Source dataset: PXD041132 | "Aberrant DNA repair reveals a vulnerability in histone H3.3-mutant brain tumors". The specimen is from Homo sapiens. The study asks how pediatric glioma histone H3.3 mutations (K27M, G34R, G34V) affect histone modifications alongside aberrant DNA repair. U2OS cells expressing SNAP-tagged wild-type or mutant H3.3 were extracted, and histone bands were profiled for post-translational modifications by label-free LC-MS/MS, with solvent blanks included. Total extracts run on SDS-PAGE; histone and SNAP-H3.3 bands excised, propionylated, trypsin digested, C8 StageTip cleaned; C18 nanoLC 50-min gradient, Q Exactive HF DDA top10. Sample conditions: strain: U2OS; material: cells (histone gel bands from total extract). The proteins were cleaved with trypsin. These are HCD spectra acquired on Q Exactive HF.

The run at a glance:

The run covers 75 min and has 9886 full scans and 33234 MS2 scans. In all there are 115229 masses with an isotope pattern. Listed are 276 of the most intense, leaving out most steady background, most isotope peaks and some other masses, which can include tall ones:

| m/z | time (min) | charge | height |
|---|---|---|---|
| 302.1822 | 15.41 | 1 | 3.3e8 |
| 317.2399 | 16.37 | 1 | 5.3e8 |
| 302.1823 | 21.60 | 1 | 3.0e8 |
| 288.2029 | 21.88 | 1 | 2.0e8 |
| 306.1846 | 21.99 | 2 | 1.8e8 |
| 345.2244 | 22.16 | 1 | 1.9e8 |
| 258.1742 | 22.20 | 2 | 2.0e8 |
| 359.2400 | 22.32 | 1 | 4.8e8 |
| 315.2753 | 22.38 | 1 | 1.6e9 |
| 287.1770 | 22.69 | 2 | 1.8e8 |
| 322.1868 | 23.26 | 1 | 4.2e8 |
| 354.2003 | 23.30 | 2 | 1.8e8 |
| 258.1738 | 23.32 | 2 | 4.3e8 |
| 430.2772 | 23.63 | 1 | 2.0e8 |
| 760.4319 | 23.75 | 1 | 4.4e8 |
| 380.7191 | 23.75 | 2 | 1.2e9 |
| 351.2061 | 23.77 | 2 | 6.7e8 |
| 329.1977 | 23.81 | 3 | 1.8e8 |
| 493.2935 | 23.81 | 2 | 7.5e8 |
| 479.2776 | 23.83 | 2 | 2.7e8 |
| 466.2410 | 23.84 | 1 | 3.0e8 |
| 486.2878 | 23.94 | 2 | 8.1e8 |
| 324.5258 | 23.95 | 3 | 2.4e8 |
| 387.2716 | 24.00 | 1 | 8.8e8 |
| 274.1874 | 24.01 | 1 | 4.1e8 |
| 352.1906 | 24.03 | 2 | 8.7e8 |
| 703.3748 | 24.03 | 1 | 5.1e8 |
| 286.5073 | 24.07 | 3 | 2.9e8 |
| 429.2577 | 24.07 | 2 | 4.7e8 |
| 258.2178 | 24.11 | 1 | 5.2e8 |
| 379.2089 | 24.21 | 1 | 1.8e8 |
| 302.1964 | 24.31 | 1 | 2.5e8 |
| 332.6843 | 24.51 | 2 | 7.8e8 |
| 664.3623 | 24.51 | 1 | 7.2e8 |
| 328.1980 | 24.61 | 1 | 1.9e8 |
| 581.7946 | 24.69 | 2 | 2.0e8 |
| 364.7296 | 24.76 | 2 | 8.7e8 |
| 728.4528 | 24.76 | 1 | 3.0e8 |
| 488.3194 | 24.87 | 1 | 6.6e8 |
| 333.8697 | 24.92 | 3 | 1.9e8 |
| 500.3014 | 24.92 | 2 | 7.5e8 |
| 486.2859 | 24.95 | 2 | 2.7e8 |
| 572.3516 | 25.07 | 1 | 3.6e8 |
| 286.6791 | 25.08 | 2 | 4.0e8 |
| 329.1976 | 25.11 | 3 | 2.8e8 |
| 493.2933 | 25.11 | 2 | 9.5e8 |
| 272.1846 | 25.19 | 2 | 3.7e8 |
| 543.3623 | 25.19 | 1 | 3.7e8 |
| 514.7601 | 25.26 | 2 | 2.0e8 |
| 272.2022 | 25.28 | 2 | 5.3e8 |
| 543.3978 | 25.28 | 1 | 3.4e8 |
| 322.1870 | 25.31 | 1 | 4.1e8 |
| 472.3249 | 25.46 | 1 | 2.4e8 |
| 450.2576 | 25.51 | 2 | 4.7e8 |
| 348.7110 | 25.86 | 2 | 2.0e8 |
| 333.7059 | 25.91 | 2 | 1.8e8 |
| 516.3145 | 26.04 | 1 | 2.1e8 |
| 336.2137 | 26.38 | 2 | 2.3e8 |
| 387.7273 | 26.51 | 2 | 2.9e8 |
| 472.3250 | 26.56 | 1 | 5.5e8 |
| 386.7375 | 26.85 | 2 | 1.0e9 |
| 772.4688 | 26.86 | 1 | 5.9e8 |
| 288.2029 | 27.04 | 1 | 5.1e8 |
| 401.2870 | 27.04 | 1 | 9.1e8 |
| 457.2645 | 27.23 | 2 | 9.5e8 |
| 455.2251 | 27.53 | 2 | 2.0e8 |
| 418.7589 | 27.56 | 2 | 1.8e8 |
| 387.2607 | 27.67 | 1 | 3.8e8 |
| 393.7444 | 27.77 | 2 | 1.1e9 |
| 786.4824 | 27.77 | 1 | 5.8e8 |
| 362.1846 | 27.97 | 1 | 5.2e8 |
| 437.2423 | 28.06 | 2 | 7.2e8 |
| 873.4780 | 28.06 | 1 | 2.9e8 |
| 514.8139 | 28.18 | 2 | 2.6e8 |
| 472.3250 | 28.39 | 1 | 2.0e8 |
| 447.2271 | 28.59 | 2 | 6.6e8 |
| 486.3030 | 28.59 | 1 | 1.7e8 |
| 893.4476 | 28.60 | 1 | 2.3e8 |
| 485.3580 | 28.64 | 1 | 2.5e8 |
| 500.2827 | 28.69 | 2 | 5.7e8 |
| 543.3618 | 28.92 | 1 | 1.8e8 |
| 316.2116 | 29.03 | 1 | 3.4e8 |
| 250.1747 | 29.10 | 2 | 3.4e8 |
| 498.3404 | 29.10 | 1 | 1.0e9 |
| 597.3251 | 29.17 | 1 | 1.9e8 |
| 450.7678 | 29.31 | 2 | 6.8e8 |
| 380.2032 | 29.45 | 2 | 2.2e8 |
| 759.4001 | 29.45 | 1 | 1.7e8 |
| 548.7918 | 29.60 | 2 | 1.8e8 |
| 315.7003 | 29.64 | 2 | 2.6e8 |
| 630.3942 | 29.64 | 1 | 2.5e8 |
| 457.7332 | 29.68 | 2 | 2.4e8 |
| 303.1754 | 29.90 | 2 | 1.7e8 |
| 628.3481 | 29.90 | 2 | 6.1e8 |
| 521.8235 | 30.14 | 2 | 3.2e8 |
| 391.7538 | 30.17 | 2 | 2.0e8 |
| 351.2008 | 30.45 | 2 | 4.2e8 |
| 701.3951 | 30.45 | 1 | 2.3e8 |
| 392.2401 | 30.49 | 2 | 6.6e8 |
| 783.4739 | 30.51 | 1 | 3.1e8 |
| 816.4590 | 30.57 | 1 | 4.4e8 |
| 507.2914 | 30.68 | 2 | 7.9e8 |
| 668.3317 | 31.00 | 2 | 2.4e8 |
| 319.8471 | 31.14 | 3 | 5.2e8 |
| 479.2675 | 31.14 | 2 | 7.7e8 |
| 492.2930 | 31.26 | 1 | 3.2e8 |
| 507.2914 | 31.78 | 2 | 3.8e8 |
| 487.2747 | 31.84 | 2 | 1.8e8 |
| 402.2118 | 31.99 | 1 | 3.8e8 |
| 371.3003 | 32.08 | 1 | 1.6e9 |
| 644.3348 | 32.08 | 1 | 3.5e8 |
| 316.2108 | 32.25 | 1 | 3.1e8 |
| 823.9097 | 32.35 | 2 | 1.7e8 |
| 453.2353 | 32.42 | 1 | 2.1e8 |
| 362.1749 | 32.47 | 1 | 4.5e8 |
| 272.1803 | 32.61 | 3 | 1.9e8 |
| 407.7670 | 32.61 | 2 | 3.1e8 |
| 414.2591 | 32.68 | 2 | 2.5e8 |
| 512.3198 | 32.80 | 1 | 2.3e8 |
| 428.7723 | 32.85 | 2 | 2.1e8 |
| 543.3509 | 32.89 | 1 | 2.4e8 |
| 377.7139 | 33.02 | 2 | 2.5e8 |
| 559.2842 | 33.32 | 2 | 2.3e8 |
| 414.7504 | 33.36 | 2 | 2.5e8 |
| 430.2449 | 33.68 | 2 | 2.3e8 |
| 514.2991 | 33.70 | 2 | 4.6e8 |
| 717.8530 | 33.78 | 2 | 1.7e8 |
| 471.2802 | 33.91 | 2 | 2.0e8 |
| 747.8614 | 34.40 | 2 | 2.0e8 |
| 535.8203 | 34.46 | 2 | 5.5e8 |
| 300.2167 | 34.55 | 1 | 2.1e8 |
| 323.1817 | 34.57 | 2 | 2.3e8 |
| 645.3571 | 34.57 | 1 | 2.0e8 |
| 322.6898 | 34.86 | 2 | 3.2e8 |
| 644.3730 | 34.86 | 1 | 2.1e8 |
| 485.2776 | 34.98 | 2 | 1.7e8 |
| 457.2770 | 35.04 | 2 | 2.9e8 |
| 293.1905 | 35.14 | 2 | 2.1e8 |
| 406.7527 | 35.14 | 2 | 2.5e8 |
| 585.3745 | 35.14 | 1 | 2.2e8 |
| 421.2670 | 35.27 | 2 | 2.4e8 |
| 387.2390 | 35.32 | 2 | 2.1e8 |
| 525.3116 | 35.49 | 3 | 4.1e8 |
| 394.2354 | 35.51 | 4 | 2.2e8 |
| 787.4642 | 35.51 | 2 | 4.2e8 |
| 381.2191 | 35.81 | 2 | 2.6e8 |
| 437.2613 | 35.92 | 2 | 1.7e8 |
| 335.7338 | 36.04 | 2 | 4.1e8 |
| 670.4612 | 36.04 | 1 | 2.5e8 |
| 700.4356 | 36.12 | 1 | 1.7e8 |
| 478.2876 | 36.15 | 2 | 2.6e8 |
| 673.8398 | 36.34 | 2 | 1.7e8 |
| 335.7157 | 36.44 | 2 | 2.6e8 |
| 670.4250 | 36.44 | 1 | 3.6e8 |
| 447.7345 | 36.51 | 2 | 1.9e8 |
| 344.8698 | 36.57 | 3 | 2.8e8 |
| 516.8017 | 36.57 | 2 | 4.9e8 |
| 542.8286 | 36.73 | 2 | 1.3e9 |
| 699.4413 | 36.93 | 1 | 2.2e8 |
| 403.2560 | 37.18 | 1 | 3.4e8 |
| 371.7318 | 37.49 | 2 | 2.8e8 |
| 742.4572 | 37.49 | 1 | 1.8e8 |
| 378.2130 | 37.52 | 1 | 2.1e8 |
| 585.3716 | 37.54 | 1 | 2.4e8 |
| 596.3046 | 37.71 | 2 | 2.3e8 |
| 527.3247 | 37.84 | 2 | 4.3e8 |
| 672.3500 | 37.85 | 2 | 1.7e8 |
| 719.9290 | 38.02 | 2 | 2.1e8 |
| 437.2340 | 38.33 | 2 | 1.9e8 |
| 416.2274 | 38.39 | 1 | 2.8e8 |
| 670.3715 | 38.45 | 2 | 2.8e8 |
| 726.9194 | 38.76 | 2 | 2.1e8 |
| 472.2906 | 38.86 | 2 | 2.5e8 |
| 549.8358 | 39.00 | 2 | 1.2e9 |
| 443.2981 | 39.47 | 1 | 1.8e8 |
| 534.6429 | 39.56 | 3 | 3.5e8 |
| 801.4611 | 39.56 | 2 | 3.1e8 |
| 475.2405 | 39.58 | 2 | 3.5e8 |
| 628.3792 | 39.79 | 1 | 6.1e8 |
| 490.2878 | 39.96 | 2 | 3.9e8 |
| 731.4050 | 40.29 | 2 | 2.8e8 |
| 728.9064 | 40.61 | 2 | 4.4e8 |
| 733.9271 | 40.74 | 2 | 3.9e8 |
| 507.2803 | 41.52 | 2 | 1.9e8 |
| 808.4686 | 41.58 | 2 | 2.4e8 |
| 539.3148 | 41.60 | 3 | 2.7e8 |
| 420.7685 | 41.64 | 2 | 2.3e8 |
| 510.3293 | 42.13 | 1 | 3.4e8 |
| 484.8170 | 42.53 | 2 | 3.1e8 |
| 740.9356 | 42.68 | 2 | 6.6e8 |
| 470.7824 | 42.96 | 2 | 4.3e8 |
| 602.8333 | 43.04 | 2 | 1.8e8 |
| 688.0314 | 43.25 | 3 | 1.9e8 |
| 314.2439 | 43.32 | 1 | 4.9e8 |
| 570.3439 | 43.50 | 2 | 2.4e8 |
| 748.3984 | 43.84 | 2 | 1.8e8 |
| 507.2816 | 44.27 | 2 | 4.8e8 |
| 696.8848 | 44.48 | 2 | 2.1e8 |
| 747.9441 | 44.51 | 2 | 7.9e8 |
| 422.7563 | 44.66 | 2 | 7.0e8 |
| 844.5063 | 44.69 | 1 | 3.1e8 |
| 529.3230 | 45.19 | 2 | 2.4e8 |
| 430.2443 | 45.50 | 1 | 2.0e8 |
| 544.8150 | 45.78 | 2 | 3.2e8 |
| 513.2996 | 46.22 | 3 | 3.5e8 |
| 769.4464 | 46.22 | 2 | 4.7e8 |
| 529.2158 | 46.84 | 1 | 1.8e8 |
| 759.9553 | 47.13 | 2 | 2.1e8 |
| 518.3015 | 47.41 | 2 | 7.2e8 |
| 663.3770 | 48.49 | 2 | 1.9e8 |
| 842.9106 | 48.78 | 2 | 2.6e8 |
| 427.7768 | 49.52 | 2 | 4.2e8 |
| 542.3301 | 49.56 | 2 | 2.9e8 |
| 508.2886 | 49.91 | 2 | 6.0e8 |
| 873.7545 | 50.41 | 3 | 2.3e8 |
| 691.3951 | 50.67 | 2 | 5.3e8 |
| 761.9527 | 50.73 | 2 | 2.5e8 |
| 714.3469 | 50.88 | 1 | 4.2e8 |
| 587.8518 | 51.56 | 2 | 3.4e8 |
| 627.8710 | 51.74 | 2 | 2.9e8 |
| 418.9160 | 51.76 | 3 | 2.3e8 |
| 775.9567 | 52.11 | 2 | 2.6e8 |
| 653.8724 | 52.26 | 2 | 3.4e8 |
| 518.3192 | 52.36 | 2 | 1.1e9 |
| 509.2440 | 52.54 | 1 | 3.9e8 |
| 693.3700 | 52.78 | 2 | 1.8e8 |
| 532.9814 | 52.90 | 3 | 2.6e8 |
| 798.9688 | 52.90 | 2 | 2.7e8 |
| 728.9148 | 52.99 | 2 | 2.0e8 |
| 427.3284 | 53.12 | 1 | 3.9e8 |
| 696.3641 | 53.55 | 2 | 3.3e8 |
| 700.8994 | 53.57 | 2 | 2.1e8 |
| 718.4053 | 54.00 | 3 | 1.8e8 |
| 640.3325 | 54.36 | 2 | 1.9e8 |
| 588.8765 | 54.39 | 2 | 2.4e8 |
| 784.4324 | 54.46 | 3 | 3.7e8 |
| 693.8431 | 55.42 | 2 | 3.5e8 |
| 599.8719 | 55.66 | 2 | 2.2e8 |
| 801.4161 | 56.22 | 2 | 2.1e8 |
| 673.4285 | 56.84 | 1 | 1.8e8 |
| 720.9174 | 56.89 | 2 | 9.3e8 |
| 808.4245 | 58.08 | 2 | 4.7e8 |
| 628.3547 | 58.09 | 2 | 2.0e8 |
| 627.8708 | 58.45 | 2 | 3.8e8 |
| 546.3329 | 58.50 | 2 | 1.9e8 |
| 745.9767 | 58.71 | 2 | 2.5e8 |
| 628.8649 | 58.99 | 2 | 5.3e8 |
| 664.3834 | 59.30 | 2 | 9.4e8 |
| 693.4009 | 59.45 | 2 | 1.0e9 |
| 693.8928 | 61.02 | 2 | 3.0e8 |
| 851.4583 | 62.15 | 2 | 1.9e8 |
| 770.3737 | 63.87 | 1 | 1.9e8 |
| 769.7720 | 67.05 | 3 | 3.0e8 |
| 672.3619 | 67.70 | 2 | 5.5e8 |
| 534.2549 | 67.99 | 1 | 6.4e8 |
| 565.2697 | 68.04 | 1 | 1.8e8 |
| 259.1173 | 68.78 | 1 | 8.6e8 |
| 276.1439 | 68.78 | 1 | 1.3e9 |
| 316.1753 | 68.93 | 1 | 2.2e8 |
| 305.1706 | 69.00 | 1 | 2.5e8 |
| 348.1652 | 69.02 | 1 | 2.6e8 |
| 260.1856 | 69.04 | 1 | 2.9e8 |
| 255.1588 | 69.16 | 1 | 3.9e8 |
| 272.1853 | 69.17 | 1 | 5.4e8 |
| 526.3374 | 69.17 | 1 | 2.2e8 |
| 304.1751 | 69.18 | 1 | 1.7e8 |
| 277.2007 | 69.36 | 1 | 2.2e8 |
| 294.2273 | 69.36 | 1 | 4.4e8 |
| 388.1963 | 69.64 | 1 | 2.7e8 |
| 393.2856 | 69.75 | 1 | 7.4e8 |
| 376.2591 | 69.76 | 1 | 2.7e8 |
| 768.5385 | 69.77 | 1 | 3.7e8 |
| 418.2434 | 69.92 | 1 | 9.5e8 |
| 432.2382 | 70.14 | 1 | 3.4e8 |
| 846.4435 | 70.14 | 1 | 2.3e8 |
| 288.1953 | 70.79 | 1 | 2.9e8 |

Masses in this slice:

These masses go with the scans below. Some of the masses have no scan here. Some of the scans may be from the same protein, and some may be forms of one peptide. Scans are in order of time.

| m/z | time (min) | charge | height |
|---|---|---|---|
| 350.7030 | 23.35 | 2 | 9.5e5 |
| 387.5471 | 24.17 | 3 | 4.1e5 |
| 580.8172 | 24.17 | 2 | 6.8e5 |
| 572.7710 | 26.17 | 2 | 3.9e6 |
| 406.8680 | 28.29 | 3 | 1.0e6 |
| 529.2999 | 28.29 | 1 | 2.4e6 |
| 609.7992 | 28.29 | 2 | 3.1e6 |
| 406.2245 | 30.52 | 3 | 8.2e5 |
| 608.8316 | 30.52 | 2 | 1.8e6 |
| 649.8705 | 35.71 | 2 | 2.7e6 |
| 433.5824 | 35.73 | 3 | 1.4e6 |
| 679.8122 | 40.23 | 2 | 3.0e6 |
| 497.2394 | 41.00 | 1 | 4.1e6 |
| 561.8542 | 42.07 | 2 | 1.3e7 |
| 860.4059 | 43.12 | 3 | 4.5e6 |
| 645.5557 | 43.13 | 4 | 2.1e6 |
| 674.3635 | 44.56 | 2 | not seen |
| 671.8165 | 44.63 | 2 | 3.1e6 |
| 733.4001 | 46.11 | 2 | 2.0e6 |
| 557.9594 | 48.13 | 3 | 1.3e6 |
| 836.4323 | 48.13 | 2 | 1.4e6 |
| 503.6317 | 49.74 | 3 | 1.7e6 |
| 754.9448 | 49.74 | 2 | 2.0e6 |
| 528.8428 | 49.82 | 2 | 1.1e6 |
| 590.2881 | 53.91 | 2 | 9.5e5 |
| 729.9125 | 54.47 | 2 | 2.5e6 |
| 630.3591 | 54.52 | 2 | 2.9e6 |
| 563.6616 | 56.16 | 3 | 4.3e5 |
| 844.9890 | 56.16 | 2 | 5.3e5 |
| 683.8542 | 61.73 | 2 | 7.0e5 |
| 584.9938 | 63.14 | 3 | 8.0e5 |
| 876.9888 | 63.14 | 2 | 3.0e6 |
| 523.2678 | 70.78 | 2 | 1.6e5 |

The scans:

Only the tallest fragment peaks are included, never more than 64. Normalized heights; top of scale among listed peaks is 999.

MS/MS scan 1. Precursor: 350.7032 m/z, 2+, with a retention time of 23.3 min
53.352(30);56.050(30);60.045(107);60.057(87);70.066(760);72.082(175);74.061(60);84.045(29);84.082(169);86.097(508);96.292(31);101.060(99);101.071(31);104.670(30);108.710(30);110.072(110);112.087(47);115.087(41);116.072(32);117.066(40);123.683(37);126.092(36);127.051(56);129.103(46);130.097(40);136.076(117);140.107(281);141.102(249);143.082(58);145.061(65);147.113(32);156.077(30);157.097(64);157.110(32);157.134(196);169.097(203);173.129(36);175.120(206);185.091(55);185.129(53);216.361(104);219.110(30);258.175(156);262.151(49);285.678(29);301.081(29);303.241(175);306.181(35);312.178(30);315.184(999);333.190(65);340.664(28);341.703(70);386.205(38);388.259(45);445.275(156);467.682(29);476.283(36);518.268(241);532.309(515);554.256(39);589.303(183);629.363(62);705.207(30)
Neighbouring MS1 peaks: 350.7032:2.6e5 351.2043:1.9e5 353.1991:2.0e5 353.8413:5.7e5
What each peak is: 147.113 y1 | 388.259 y3 | 445.275 y4 | 532.309 y5 | 629.363 y6 | 315.184 y6^2 | 169.097 b2 | 129.103 y1-H2O | 306.181 y6-H2O^2 | 141.102 a2 | 117.066 int(SG-CO) | 127.051 int(SG-H2O) | 145.061 int(SG) | 157.097 int(PS-CO) | 185.091 int(PS) | 386.205 int(SGGK[+56.0262]) | 60.045 immonium S | 70.066 immonium P | 84.082 immonium K-NH3
Best match: APSGGK[+56.0262]K
ID confidence: probable

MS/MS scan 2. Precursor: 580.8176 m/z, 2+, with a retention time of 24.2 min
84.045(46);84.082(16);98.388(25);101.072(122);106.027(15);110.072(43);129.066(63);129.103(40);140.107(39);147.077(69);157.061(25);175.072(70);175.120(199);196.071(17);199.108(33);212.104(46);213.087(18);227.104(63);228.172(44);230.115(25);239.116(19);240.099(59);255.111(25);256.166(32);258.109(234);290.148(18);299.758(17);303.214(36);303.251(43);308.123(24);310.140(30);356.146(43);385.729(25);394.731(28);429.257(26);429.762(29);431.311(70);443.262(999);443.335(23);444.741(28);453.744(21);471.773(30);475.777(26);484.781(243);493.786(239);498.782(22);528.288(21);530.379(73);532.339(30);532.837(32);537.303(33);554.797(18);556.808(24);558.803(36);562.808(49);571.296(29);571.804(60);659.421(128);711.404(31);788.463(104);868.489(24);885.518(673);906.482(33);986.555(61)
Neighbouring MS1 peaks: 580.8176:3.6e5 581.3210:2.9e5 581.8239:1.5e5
What each peak is: 175.120 y1 | 303.214 y2 | 431.311 y3 | 530.379 y4 | 659.421 y5 | 788.463 y6 | 394.731 y6^2 | 885.518 y7 | 443.262 y7^2 | 986.555 y8 | 493.786 y8^2 | 537.303 y9^2 | 175.072 b2 | 385.729 y6-H2O^2 | 868.489 y7-NH3 | 484.781 y8-H2O^2 | 157.061 b2-H2O | 258.109 b3-H2O | 147.077 a2 | 571.804 parent-H2O^2 | 199.108 int(TP) | 227.104 int(PE) | 228.172 int(VK) | 356.146 int(PEE) | 711.404 int(PEEVKK) | 84.045 immonium E-H2O | 84.082 immonium K-NH3
Best match: SSTPEEVKKR
ID confidence: secure

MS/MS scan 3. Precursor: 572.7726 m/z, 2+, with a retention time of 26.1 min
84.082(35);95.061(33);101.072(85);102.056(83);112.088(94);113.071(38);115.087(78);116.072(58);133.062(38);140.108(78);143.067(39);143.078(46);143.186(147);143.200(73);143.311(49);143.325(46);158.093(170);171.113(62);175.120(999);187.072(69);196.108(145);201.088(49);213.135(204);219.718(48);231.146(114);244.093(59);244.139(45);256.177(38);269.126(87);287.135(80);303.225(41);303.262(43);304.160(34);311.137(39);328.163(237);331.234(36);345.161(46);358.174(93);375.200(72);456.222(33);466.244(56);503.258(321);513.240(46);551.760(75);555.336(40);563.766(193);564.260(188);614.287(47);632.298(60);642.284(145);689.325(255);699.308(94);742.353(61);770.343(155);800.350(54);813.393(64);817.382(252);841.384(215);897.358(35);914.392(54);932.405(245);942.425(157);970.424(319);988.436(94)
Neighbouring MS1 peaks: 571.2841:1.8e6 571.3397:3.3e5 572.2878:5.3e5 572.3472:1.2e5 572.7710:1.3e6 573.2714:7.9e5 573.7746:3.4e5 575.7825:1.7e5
What each peak is: 175.120 y1 | 304.160 y2 | 375.200 y3 | 988.436 y8 | 770.343 b6 | 841.384 b7 | 970.424 b8 | 158.093 y1-NH3 | 287.135 y2-NH3 | 358.174 y3-NH3 | 269.126 b4-NH3^2 | 742.353 a6 | 813.393 a7 | 942.425 a8 | 563.766 parent-H2O^2 | 564.260 parent-NH3^2 | 102.056 immonium E | 112.088 immonium R-NH3
Best match: RFSYSEAER
ID confidence: probable

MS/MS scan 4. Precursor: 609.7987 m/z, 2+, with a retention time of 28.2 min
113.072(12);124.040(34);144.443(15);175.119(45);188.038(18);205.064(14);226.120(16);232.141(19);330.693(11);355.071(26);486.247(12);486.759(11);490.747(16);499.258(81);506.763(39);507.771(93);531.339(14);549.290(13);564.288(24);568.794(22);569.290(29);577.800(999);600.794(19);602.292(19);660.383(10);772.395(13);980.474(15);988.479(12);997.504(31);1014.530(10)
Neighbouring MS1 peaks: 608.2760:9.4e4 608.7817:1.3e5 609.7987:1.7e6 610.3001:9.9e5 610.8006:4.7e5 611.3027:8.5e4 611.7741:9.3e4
What each peak is: 175.119 y1 | 531.339 y4 | 660.383 y5 | 330.693 y5^2 | 1014.530 y8 | 507.771 y8^2 | 205.064 b2 | 772.395 y6-NH3 | 997.504 y8-NH3 | 499.258 y8-NH3^2 | 577.800 parent-CH4SO^2 | 600.794 parent-H2O^2
Best match: GM[+15.9949]PQEERLSR
ID confidence: probable

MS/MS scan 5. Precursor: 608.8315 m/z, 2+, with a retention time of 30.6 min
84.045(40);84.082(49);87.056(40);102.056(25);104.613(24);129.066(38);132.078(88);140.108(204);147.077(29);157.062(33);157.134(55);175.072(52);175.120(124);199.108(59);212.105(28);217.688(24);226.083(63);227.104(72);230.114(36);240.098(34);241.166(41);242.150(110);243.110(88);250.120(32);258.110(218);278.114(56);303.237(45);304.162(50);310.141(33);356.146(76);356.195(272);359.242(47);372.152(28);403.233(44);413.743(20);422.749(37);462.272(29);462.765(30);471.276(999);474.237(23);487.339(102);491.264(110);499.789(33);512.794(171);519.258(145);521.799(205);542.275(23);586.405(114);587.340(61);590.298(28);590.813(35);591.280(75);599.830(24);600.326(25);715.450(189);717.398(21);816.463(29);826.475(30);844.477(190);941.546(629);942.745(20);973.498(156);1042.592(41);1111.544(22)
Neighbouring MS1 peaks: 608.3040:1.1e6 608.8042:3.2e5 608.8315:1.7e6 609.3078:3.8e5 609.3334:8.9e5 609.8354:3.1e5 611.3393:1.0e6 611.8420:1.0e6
Against scan 2, this peptide measures about 56.03 Da heavier. Recurring here: that scan's b2 and y1. Shifted by that mass, divided by the ion's charge: scan 2's y2 to 359.242, y3 to 487.339, y4 to 586.405, y5 to 715.450, y6^2 to 422.749.
What each peak is: 175.120 y1 | 359.242 y2 | 487.339 y3 | 586.405 y4 | 715.450 y5 | 422.749 y6^2 | 941.546 y7 | 471.276 y7^2 | 1042.592 y8 | 521.799 y8^2 | 175.072 b2 | 826.475 y6-H2O | 413.743 y6-H2O^2 | 462.272 y7-H2O^2 | 462.765 y7-NH3^2 | 512.794 y8-H2O^2 | 157.062 b2-H2O | 258.110 b3-H2O | 147.077 a2 | 599.830 parent-H2O^2 | 199.108 int(TP) | 227.104 int(PE) | 356.146 int(PEE) | 84.045 immonium E-H2O | 84.082 immonium K-NH3 | 102.056 immonium E
Best match: SSTPEEVKK[+56.0262]R
ID confidence: probable

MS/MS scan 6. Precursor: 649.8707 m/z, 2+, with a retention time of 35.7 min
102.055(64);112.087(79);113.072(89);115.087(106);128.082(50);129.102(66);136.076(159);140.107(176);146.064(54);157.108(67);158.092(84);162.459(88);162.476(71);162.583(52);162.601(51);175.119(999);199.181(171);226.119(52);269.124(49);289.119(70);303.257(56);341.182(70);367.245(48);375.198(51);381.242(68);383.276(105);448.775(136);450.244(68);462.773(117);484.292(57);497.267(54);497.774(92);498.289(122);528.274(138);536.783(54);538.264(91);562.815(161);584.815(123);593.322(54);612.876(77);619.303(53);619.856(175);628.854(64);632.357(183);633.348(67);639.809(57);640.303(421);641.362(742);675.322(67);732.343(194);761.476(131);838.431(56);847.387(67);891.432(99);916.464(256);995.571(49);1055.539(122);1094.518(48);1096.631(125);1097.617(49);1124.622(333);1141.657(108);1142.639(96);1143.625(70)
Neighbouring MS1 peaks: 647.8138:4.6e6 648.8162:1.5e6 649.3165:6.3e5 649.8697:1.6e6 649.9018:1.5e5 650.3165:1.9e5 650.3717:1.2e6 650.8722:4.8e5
What each peak is: 175.119 y1 | 375.198 y3 | 538.264 y4 | 675.322 y5 | 732.343 y6 | 916.464 y7 | 536.783 y8^2 | 593.322 y9^2 | 383.276 b3 | 761.476 b6 | 381.242 b6^2 | 462.773 b7^2 | 995.571 b8 | 498.289 b8^2 | 1124.622 b9 | 562.815 b9^2 | 157.108 y1-H2O | 158.092 y1-NH3 | 1055.539 y8-NH3 | 528.274 y8-NH3^2 | 584.815 y9-NH3^2 | 199.181 a2 | 1096.631 a9 | 641.362 parent-NH3^2 | 102.055 immonium E | 112.087 immonium R-NH3 | 136.076 immonium Y
Best match: LLRK[+56.0262]GHYAER
ID confidence: probable

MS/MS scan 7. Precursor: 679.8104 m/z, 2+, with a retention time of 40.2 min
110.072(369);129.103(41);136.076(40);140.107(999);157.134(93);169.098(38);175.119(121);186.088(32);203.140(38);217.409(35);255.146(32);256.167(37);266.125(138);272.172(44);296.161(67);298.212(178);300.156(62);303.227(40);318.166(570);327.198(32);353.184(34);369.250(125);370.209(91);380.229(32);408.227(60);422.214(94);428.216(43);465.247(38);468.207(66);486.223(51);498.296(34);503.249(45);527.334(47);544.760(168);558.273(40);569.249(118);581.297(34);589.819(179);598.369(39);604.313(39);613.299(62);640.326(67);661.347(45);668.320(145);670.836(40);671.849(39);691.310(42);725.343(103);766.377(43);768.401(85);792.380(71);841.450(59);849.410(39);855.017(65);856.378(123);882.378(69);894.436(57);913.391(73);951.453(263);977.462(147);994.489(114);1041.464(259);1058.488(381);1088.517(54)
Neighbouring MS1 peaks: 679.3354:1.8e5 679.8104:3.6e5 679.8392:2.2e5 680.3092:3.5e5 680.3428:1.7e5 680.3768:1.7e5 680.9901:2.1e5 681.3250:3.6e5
What each peak is: 318.166 y2 | 503.249 y4 | 691.310 y6 | 266.125 b2 | 422.214 b4 | 569.249 b5 | 668.320 b6 | 725.343 b7 | 856.378 b8 | 913.391 b9 | 1041.464 b10 | 613.299 b11^2 | 300.156 y2-H2O | 428.216 y3-H2O | 486.223 y4-NH3 | 661.347 b7-CH4SO | 792.380 b8-CH4SO | 849.410 b9-CH4SO | 977.462 b10-CH4SO | 640.326 a6 | 370.209 int(GQK[+56.0262]) | 110.072 immonium H
Best match: HQGVM[+15.9949]VGMGQK[+56.0262]D
ID confidence: probable

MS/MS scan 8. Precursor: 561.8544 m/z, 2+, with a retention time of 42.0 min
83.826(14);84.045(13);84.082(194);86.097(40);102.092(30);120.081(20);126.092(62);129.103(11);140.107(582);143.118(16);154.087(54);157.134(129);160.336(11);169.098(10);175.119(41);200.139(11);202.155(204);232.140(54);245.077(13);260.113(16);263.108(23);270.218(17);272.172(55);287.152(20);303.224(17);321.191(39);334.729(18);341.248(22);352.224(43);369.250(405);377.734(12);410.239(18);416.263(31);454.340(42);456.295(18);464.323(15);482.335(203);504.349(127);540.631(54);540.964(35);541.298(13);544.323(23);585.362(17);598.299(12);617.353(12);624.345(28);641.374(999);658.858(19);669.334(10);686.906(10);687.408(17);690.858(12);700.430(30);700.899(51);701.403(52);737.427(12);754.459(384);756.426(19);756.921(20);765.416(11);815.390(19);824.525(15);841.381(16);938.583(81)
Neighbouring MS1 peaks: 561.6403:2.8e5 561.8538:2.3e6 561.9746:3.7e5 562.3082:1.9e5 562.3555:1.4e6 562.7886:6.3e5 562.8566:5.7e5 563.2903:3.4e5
What each peak is: 175.119 y1 | 544.323 y4 | 641.374 y5 | 321.191 y5^2 | 754.459 y6 | 377.734 y6^2 | 369.250 b3 | 482.335 b4 | 624.345 y5-NH3 | 737.427 y6-NH3 | 352.224 b3-NH3 | 464.323 b4-H2O | 270.218 a2 | 454.340 a4 | 84.045 immonium Q-NH3 | 86.097 immonium L/I
Best match: IK[+56.0262]AIPIQQR
ID confidence: favoured
Not ruled out: IAK[+56.0262]IPIQQR (outside chance)
The order of two neighbouring residues is in doubt.

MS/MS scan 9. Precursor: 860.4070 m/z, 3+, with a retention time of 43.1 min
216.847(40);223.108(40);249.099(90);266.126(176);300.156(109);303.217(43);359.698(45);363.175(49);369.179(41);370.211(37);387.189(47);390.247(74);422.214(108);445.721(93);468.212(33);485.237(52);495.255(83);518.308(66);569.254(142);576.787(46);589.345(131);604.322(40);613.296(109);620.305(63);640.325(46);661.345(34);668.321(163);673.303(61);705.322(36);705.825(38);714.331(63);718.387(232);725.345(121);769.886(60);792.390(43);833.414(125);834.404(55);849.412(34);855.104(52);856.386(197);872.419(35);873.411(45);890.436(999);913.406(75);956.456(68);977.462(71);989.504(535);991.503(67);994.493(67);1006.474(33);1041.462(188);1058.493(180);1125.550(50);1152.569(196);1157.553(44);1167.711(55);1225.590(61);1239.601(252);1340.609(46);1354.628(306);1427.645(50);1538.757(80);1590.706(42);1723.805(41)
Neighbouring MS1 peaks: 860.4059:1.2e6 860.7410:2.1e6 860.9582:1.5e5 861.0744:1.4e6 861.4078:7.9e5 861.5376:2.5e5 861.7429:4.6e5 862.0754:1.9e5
Compared with scan 7, this peptide measures about 1220.59 Da heavier. The peaks in common include that scan's b4, b5, b6, b7, b8, b9, b10 and b11^2. Moved by the same mass: that scan's y2 to 1538.757 (y13 here).
What each peak is: 303.217 y2 | 390.247 y3 | 518.308 y4 | 589.345 y5 | 718.387 y6 | 359.698 y6^2 | 833.414 y7 | 890.436 y8 | 445.721 y8^2 | 989.504 y9 | 495.255 y9^2 | 1152.569 y10 | 576.787 y10^2 | 1239.601 y11 | 620.305 y11^2 | 1354.628 y12 | 1538.757 y13 | 769.886 y13^2 | 956.456 y17^2 | 1157.553 y21^2 | 266.126 b2 | 422.214 b4 | 569.254 b5 | 668.321 b6 | 725.345 b7 | 363.175 b7^2 | 856.386 b8 | 913.406 b9 | 1041.462 b10 | 1225.590 b11 | 613.296 b11^2 | 1340.609 b12 | 1427.645 b13 | 714.331 b13^2 | 1590.706 b14 | 872.419 y8-H2O | 873.411 y8-NH3 | 1125.550 y21-CH4SO^2 | 249.099 b2-NH3 | 604.322 b6-CH4SO | 661.345 b7-CH4SO | 792.390 b8-CH4SO | 849.412 b9-CH4SO | 977.462 b10-CH4SO | 705.322 b13-H2O^2 | 640.325 a6 | 300.156 int(K[+56.0262]D) | 369.179 int(K[+56.0262]DS-H2O) | 370.211 int(GQK[+56.0262]) | 387.189 int(K[+56.0262]DS) | 485.237 int(GQK[+56.0262]D) | 705.825 b13-H2O^2 isotope
Best match: HQGVM[+15.9949]VGMGQK[+56.0262]DSYVGDEAQSKR
ID confidence: probable

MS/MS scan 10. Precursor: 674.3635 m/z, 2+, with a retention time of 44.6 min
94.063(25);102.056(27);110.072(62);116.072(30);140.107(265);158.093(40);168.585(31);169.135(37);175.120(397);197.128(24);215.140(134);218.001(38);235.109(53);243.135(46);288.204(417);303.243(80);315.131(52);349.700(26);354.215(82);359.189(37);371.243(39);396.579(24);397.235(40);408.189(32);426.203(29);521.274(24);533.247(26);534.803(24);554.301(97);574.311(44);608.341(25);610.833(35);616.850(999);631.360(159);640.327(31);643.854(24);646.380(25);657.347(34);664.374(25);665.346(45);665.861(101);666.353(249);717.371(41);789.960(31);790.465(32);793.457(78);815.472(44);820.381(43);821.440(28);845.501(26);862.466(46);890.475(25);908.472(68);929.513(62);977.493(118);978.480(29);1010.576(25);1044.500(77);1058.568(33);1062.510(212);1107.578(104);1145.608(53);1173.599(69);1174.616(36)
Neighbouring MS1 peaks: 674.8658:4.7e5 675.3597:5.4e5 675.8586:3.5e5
What each peak is: 175.120 y1 | 371.243 y3 | 631.360 y5 | 815.472 y6 | 929.513 y7 | 616.850 y9^2 | 533.247 b4 | 717.371 b5 | 359.189 b5^2 | 977.493 b7 | 1173.599 b9 | 158.093 y1-NH3 | 354.215 y3-NH3 | 534.803 y8-NH3^2 | 608.341 y9-NH3^2 | 235.109 a2 | 1145.608 a9 | 665.861 parent-NH3^2 | 169.135 int(PV-CO) | 197.128 int(PV)
Best match: DFRNK[+56.0262]PYPVR
ID confidence: probable

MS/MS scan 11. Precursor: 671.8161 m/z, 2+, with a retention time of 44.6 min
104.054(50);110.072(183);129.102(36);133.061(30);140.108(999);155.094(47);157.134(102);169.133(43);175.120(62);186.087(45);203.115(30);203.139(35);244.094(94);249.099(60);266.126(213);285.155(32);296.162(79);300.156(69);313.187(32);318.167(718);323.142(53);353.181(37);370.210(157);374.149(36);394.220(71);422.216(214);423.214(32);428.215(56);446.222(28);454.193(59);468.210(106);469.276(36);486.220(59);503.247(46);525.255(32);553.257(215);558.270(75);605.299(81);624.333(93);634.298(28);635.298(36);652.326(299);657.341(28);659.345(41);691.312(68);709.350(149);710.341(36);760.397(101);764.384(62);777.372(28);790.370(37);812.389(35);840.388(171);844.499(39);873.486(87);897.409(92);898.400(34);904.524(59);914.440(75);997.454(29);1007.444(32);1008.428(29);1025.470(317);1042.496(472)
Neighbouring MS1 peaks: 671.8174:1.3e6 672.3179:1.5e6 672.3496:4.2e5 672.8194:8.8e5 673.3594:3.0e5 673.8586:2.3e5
Against scan 7, the neutral mass is about 15.99 Da lighter. The peaks in common include that scan's b2, b4, y2, y4 and y6. Moved by the same mass: scan 7's b5 to 553.257, b6 to 652.326, b7 to 709.350, b8 to 840.388, b9 to 897.409.
What each peak is: 318.167 y2 | 446.222 y3 | 503.247 y4 | 691.312 y6 | 266.126 b2 | 422.216 b4 | 553.257 b5 | 652.326 b6 | 709.350 b7 | 840.388 b8 | 897.409 b9 | 1025.470 b10 | 605.299 b11^2 | 300.156 y2-H2O | 428.215 y3-H2O | 486.220 y4-NH3 | 249.099 b2-NH3 | 635.298 b6-NH3 | 394.220 a4 | 624.333 a6 | 812.389 a8 | 186.087 int(QG) | 285.155 int(QGV) | 313.187 int(QK[+56.0262]) | 370.210 int(GQK[+56.0262]) | 374.149 int(GMGQ) | 104.054 immonium M | 110.072 immonium H
Best match: HQGVMVGMGQK[+56.0262]D
ID confidence: probable

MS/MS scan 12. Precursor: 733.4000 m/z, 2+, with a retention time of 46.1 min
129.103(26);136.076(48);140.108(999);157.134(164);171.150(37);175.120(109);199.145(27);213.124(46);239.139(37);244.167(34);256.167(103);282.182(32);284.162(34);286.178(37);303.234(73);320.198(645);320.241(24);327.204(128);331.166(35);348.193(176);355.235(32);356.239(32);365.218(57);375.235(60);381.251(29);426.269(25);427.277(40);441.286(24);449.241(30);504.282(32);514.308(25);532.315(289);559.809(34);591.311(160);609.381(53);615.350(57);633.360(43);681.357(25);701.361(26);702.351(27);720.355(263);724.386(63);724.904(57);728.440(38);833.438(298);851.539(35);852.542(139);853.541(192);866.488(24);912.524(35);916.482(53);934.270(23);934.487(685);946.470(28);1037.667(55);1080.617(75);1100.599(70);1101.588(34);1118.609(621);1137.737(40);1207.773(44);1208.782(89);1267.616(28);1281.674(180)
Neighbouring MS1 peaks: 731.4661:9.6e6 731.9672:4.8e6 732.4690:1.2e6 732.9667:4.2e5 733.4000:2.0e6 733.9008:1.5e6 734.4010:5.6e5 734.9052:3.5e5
What each peak is: 175.120 y1 | 375.235 y3 | 504.282 y4 | 591.311 y5 | 720.355 y6 | 833.438 y7 | 934.487 y8 | 1118.609 y9 | 559.809 y9^2 | 1281.674 y10 | 348.193 b2 | 532.315 b3 | 633.360 b4 | 702.351 y6-H2O | 916.482 y8-H2O | 1100.599 y9-H2O | 1101.588 y9-NH3 | 331.166 b2-NH3 | 514.308 b3-H2O | 615.350 b4-H2O | 728.440 b5-H2O | 365.218 b5-NH3^2 | 157.134 a1 | 320.198 a2 | 286.178 int(K[+56.0262]T) | 449.241 int(YK[+56.0262]T) | 136.076 immonium Y
Best match: K[+56.0262]YK[+56.0262]TIESETVR
ID confidence: probable

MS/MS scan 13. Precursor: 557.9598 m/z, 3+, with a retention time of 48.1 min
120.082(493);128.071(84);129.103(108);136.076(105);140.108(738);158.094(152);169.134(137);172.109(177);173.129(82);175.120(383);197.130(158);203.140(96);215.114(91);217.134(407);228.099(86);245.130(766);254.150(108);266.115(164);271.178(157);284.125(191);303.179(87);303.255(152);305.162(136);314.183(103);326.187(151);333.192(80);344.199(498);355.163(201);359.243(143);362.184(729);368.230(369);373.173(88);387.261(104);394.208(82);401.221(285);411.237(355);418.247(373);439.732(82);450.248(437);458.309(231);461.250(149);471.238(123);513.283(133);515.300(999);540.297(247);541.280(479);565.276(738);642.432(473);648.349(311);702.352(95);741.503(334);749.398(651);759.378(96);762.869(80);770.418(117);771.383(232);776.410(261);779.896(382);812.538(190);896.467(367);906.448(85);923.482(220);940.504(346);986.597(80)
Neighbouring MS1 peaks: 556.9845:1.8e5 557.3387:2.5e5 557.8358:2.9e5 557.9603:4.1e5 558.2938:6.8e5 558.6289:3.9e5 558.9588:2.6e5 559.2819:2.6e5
What each peak is: 175.120 y1 | 303.179 y2 | 450.248 y3 | 565.276 y4 | 749.398 y5 | 896.467 y6 | 779.896 y11^2 | 648.349 b5 | 776.410 b6 | 923.482 b7 | 158.094 y1-NH3 | 439.732 y6-H2O^2 | 771.383 y11-NH3^2 | 759.378 b6-NH3 | 906.448 b7-NH3 | 173.129 a2 | 120.082 immonium F | 136.076 immonium Y
Best match: LSRYQQFK[+56.0262]DFQR
ID confidence: probable

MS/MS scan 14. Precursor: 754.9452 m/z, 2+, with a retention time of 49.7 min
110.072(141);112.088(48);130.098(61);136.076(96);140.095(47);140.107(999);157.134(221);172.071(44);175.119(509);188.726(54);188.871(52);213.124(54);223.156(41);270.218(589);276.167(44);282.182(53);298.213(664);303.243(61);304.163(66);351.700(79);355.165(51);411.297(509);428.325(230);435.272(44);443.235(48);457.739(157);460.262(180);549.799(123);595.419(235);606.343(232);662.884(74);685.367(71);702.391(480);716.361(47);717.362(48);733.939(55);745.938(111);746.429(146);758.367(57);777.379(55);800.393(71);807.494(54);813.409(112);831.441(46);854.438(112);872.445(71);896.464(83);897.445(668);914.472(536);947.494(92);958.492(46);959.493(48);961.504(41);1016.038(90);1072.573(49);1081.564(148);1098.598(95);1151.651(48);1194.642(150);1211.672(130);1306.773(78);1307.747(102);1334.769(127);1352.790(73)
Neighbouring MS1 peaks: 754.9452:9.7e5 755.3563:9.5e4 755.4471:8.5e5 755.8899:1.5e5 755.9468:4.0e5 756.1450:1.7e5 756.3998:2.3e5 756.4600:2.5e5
What each peak is: 175.119 y1 | 304.163 y2 | 460.262 y3 | 702.391 y5 | 351.700 y5^2 | 914.472 y7 | 457.739 y7^2 | 1098.598 y8 | 549.799 y8^2 | 1211.672 y9 | 606.343 y9^2 | 662.884 y10^2 | 298.213 b2 | 411.297 b3 | 595.419 b4 | 807.494 b6 | 1334.769 b10 | 443.235 y3-NH3 | 685.367 y5-NH3 | 800.393 y6-NH3 | 896.464 y7-H2O | 897.445 y7-NH3 | 1081.564 y8-NH3 | 1194.642 y9-NH3 | 157.134 a1 | 270.218 a2 | 1306.773 a10 | 745.938 parent-H2O^2 | 746.429 parent-NH3^2 | 282.182 int(K[+56.0262]P) | 112.088 immonium R-NH3
Best match: K[+56.0262]LLK[+56.0262]PDIERER
ID confidence: probable
Not ruled out: [+56.0262]-KLLK[+56.0262]PDIERER (outside chance)
Localization is not certain.

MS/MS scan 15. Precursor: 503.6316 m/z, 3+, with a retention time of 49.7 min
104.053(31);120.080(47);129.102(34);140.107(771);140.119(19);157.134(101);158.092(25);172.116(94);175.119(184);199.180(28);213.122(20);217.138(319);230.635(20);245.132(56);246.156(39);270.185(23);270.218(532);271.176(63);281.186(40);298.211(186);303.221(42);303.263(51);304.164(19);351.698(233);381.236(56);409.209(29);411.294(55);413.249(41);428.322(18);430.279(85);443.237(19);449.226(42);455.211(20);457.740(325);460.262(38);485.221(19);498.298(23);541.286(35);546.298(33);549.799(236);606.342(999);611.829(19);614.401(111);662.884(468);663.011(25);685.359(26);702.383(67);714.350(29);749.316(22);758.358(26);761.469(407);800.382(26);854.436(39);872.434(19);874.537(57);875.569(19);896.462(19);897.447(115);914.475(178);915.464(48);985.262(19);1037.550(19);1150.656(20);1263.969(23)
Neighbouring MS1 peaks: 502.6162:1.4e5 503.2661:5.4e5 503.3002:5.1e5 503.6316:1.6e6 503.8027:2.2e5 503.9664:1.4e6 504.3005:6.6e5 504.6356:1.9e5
Same neutral mass as scan 14, in a different charge state and at about the same time. Shared peaks include scan 14's y3, y5, y5^2, y7, y7^2, y8^2, y9^2 and y10^2.
What each peak is: 175.119 y1 | 304.164 y2 | 460.262 y3 | 230.635 y3^2 | 702.383 y5 | 351.698 y5^2 | 409.209 y6^2 | 914.475 y7 | 457.740 y7^2 | 549.799 y8^2 | 606.342 y9^2 | 662.884 y10^2 | 298.211 b2 | 411.294 b3 | 158.092 y1-NH3 | 443.237 y3-NH3 | 685.359 y5-NH3 | 800.382 y6-NH3 | 896.462 y7-H2O | 897.447 y7-NH3 | 449.226 y7-NH3^2 | 541.286 y8-NH3^2 | 281.186 b2-NH3 | 157.134 a1 | 270.218 a2 | 455.211 int(PDIE)
Best match: K[+56.0262]LLK[+56.0262]PDIERER
ID confidence: probable

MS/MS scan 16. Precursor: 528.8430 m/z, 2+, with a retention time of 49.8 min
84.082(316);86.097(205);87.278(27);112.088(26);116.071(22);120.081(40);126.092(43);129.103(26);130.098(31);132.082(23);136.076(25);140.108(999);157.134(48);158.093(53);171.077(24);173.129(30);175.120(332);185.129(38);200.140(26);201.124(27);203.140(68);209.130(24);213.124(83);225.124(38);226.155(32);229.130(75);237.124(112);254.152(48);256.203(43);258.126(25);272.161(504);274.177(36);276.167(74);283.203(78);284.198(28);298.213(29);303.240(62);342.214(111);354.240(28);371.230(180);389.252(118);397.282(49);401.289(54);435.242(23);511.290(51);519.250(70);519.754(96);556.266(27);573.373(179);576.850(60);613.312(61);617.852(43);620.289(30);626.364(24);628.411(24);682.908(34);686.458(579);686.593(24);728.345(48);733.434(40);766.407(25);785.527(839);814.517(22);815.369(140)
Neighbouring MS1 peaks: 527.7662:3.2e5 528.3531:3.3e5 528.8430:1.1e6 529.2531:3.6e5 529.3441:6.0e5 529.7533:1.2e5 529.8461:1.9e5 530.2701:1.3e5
What each peak is: 175.120 y1 | 276.167 y2 | 389.252 y3 | 573.373 y4 | 686.458 y5 | 785.527 y6 | 272.161 b2 | 371.230 b3 | 158.093 y1-NH3 | 254.152 b2-H2O | 256.203 int(K[+56.0262]V-CO) | 284.198 int(K[+56.0262]V) | 298.213 int(LK[+56.0262]) | 397.282 int(K[+56.0262]VL) | 86.097 immonium L/I | 112.088 immonium R-NH3
Best match: SK[+56.0262]VLK[+56.0262]LTR
ID confidence: probable

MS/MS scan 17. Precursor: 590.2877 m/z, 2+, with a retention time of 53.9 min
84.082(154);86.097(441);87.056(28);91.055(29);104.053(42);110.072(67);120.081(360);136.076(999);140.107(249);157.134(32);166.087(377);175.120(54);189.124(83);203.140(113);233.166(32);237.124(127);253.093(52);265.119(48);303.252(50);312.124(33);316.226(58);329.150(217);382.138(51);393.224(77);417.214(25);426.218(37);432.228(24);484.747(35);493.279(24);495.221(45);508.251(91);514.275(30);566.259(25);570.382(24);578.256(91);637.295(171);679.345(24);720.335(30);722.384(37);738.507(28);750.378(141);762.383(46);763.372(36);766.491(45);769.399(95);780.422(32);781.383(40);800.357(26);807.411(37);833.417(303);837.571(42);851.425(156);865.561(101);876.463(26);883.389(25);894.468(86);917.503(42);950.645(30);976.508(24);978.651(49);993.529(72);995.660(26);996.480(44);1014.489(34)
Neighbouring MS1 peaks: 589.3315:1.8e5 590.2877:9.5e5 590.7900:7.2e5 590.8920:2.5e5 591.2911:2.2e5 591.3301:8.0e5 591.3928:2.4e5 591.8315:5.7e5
What each peak is: 166.087 y1 | 329.150 y2 | 393.224 b3 | 508.251 b4 | 637.295 b5 | 750.378 b6 | 851.425 b7 | 426.218 b7^2 | 1014.489 b8 | 833.417 b7-H2O | 417.214 b7-H2O^2 | 996.480 b8-H2O | 722.384 a6 | 237.124 int(TY-CO) | 253.093 int(HD) | 265.119 int(TY) | 382.138 int(HDE) | 495.221 int(HDEL) | 566.259 int(K[+56.0262]HDE) | 86.097 immonium L/I | 110.072 immonium H | 120.081 immonium F | 136.076 immonium Y
Best match: AK[+56.0262]HDELTYF
ID confidence: probable

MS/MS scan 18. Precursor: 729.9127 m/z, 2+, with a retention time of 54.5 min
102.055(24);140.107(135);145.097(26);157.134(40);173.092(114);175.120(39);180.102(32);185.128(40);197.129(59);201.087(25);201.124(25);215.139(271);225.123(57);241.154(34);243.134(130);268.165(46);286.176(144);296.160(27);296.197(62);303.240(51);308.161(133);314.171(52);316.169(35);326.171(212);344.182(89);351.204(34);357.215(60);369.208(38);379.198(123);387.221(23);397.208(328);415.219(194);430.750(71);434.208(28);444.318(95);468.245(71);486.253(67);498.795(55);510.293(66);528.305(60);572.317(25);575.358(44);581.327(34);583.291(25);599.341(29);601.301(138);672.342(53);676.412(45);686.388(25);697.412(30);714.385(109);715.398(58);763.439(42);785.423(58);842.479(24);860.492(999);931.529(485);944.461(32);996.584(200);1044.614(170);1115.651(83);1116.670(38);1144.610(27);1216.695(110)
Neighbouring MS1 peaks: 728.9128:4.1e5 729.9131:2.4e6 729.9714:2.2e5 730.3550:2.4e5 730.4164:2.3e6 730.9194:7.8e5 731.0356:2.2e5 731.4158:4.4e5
What each peak is: 444.318 y3 | 575.358 y4 | 676.412 y5 | 763.439 y6 | 860.492 y7 | 430.750 y7^2 | 931.529 y8 | 1044.614 y9 | 1115.651 y10 | 1216.695 y11 | 243.134 b2 | 344.182 b3 | 415.219 b4 | 528.305 b5 | 599.341 b6 | 842.479 y7-H2O | 225.123 b2-H2O | 326.171 b3-H2O | 397.208 b4-H2O | 510.293 b5-H2O | 581.327 b6-H2O | 102.055 a1 | 215.139 a2 | 145.097 int(TA-CO) | 157.134 int(AL-CO) | 173.092 int(TA) | 185.128 int(AL) | 268.165 int(ITA-H2O) | 286.176 int(ITA) | 316.169 int(MK[+56.0262]) | 357.215 int(TALA) | 601.301 int(PSTMK[+56.0262]) | 714.385 int(PSTMK[+56.0262]I)
Best match: EITALAPSTMK[+56.0262]IK
ID confidence: favoured
Not ruled out: EITALAPSTMKIK[+56.0262] (outside chance)
Localization is not certain.

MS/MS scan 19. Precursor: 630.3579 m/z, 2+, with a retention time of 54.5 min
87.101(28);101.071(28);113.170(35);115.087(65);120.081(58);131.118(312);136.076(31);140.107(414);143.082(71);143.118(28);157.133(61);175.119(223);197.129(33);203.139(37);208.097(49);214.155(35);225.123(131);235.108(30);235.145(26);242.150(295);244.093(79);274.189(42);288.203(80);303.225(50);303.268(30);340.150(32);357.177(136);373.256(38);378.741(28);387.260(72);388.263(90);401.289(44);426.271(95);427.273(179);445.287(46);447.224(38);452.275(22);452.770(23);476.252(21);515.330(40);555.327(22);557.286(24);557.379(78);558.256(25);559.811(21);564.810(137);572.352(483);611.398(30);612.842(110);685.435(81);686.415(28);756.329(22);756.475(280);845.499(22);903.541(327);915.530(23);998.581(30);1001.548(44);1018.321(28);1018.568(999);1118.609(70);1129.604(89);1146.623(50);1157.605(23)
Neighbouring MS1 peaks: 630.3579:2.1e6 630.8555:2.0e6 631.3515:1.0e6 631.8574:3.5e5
What each peak is: 175.119 y1 | 288.203 y2 | 401.289 y3 | 515.330 y4 | 572.352 y5 | 756.475 y6 | 378.741 y6^2 | 903.541 y7 | 452.275 y7^2 | 1018.568 y8 | 1146.623 y9 | 242.150 b2 | 357.177 b3 | 555.327 y5-NH3 | 1001.548 y8-NH3 | 1129.604 y9-NH3 | 564.810 y9-H2O^2 | 225.123 b2-NH3 | 340.150 b3-NH3 | 214.155 a2 | 244.093 int(QD) | 447.224 int(DFK[+56.0262]) | 101.071 immonium Q | 120.081 immonium F
Best match: LQDFK[+56.0262]GNILR
ID confidence: probable

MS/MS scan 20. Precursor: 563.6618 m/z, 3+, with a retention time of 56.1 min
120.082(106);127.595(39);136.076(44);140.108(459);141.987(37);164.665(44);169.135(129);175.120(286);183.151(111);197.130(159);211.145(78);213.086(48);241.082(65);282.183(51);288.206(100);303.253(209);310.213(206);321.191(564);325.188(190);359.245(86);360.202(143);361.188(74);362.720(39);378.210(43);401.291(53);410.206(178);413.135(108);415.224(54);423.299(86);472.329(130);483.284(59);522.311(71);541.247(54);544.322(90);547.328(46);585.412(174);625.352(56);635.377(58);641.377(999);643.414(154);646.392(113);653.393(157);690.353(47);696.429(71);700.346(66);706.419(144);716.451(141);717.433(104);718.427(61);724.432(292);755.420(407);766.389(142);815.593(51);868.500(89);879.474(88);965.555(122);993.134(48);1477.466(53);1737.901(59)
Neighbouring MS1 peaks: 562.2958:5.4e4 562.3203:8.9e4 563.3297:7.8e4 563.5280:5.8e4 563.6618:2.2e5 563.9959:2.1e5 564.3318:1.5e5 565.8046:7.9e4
What each peak is: 175.120 y1 | 360.202 y3 | 544.322 y4 | 641.377 y5 | 321.191 y5^2 | 755.420 y6 | 378.210 y6^2 | 868.500 y7 | 965.555 y8 | 483.284 y8^2 | 197.130 b2 | 310.213 b3 | 423.299 b4 | 653.393 b6 | 724.432 b7 | 635.377 b6-H2O | 706.419 b7-H2O | 169.135 a2 | 696.429 a7 | 183.151 int(PL-CO) | 211.145 int(PL) | 282.183 int(PK[+56.0262]) | 325.188 int(PLN) | 415.224 int(LTEA)
Best match: PVLLTEAPLNPK[+56.0262]ANR
ID confidence: probable

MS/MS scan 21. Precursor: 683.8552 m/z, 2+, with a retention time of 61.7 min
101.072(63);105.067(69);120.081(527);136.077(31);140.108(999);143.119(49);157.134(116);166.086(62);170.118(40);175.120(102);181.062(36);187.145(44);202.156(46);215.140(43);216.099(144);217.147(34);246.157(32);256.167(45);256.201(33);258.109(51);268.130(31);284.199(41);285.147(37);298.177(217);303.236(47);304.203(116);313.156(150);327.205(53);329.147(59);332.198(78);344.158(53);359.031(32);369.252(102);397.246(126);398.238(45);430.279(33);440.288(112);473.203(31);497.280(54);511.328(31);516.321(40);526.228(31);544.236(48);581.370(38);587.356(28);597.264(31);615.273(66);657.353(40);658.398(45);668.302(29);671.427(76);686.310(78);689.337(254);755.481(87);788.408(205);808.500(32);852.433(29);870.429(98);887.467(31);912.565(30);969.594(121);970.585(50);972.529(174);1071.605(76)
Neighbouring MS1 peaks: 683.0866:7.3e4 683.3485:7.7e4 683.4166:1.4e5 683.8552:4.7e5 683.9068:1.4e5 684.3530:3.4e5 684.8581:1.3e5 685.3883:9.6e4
What each peak is: 166.086 y1 | 313.156 y2 | 497.280 y3 | 216.099 b2 | 344.158 b3 | 473.203 b4 | 544.236 b5 | 615.273 b6 | 686.310 b7 | 870.429 b8 | 526.228 b5-H2O | 597.264 b6-H2O | 668.302 b7-H2O | 852.433 b8-H2O | 327.205 int(AAK[+56.0262]) | 329.147 int(QEA) | 398.238 int(AAAK[+56.0262]) | 440.288 int(AK[+56.0262]K[+56.0262]) | 511.328 int(AAK[+56.0262]K[+56.0262]) | 516.321 int(K[+56.0262]K[+56.0262]F) | 587.356 int(AK[+56.0262]K[+56.0262]F) | 101.072 immonium Q | 120.081 immonium F
Best match: SQQEAAAK[+56.0262]K[+56.0262]FF
ID confidence: probable

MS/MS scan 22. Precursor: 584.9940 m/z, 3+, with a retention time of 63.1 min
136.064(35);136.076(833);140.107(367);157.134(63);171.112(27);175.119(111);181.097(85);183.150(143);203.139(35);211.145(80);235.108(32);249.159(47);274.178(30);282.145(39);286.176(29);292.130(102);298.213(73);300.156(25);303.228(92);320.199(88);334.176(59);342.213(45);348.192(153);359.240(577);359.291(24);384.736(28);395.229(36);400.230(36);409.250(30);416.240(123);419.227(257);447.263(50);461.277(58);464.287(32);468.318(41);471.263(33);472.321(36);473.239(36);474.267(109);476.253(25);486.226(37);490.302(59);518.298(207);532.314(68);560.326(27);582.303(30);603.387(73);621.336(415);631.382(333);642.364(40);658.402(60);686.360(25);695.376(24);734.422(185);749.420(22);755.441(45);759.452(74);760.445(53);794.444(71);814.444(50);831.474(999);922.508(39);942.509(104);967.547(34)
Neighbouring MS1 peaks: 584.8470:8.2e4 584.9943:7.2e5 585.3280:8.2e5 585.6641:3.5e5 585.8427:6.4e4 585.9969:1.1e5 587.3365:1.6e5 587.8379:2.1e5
What each peak is: 175.119 y1 | 359.240 y2 | 474.267 y3 | 621.336 y4 | 734.422 y5 | 831.474 y6 | 416.240 y6^2 | 348.192 b2 | 419.227 b3 | 518.298 b4 | 631.382 b5 | 794.444 b6 | 922.508 b7 | 342.213 y2-NH3 | 814.444 y6-NH3 | 942.509 y7-NH3 | 471.263 y7-H2O^2 | 157.134 a1 | 320.199 a2 | 490.302 a4 | 603.387 a5 | 171.112 int(AV) | 183.150 int(PL-CO) | 211.145 int(PL) | 235.108 int(YA) | 292.130 int(YQ) | 300.156 int(DK[+56.0262]) | 334.176 int(YAV) | 447.263 int(YAVL) | 473.239 int(PLFD) | 136.076 immonium Y
Best match: K[+56.0262]YAVLYQPLFDK[+56.0262]R
ID confidence: probable

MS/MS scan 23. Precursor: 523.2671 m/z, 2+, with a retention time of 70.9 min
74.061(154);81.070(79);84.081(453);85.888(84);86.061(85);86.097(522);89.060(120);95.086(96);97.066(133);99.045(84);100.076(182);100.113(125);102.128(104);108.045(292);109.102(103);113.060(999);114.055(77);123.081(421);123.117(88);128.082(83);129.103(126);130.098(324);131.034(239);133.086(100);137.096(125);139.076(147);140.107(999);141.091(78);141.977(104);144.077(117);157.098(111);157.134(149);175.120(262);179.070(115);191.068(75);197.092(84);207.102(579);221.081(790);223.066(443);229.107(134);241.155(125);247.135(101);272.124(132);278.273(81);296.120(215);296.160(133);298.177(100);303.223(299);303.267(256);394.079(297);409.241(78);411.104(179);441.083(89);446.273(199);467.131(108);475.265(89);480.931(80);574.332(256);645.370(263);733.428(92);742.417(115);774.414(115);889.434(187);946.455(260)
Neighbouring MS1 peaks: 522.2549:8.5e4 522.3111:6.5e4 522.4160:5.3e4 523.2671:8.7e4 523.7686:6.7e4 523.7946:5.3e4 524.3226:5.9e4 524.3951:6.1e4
What each peak is: 175.120 y1 | 446.273 y3 | 574.332 y4 | 645.370 y5 | 774.414 y6 | 889.434 y7 | 946.455 y8 | 157.098 b2 | 272.124 b3 | 129.103 a2
Best match: VGDEAQSK[+56.0262]R
ID confidence: uncertain

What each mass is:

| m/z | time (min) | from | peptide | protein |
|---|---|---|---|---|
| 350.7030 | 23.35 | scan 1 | APSGGK[+56.0262]K | H2AX |
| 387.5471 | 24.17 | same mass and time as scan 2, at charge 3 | SSTPEEVKKR | CFL1 |
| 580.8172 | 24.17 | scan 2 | SSTPEEVKKR | CFL1 |
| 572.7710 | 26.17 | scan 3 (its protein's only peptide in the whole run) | RFSYSEAER | SLC27A3 (rests on one peptide) |
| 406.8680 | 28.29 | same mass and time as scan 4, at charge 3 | GM[+15.9949]PQEERLSR | DDX39B |
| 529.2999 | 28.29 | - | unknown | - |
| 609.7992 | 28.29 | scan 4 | GM[+15.9949]PQEERLSR | DDX39B |
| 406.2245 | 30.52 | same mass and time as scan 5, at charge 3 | SSTPEEVKK[+56.0262]R | CFL1 |
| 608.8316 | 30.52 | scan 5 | SSTPEEVKK[+56.0262]R | CFL1 |
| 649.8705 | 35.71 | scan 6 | LLRK[+56.0262]GHYAER | H2AX |
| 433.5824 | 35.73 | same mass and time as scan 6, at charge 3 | LLRK[+56.0262]GHYAER | H2AX |
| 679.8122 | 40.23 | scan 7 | HQGVM[+15.9949]VGMGQK[+56.0262]D | ACTG1 (or a close relative) |
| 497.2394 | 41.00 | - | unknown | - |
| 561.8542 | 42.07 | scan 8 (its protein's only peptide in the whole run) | IK[+56.0262]AIPIQQR (uncertain) | UTRN, if the peptide is right (rests on one peptide) |
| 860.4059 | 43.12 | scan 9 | HQGVM[+15.9949]VGMGQK[+56.0262]DSYVGDEAQSKR | ACTG1 (or a close relative) |
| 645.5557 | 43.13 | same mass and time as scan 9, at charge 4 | HQGVM[+15.9949]VGMGQK[+56.0262]DSYVGDEAQSKR | ACTG1 (or a close relative) |
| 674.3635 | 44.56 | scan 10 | DFRNK[+56.0262]PYPVR | LMAN1 |
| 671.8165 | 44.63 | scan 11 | HQGVMVGMGQK[+56.0262]D | ACTG1 (or a close relative) |
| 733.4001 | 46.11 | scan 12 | K[+56.0262]YK[+56.0262]TIESETVR | TIMM44 |
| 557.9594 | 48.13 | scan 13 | LSRYQQFK[+56.0262]DFQR | DDX39B (or a close relative) |
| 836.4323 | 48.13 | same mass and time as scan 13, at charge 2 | LSRYQQFK[+56.0262]DFQR | DDX39B (or a close relative) |
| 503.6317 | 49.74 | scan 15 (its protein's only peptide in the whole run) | K[+56.0262]LLK[+56.0262]PDIERER | TEFM (rests on one peptide) |
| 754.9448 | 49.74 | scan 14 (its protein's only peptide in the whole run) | K[+56.0262]LLK[+56.0262]PDIERER (site uncertain) | TEFM (rests on one peptide) |
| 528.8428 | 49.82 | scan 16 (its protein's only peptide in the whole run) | SK[+56.0262]VLK[+56.0262]LTR | ENTPD6 (rests on one peptide) |
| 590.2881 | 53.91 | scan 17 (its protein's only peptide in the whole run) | AK[+56.0262]HDELTYF | CSTB (rests on one peptide) |
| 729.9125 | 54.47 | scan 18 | EITALAPSTMK[+56.0262]IK (site uncertain) | ACTG1 (or a close relative) |
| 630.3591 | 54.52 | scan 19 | LQDFK[+56.0262]GNILR | DDB2 |
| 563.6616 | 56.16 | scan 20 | PVLLTEAPLNPK[+56.0262]ANR | ACTG1 (or a close relative) |
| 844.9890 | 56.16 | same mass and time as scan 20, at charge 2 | PVLLTEAPLNPK[+56.0262]ANR | ACTG1 (or a close relative) |
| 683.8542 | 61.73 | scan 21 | SQQEAAAK[+56.0262]K[+56.0262]FF | LMAN1 |
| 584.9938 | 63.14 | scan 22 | K[+56.0262]YAVLYQPLFDK[+56.0262]R | NAP1L1 |
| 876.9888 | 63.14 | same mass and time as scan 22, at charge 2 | K[+56.0262]YAVLYQPLFDK[+56.0262]R | NAP1L1 |
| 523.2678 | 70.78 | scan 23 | VGDEAQSK[+56.0262]R (only a guess) | ACTG1 (or a close relative), if the peptide is right |

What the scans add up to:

- Scans 1 and 6: 2 peptides of Histone H2AX (H2AX, P16104). These scans cover residues 34-43 and 129-135 of its 143 residues.
- Scans 4 and 13: 2 peptides of Spliceosome RNA helicase DDX39B (DDX39B, Q13838). These scans cover residues 320-338 of its 428 residues. 1 of the peptides could also come from a close relative.
- Scans 7, 9, 11, 18 and 20: 4 peptides of Actin, cytoplasmic 2 (ACTG1, P63261). These scans cover residues 40-62, 102-116 and 316-328 of its 375 residues. Each could also come from a close relative. Scan 23 may belong here too.
- Scans 10 and 21: 2 peptides of Protein ERGIC-53 (LMAN1, P49257). These scans cover residues 193-202 and 500-510 of its 510 residues.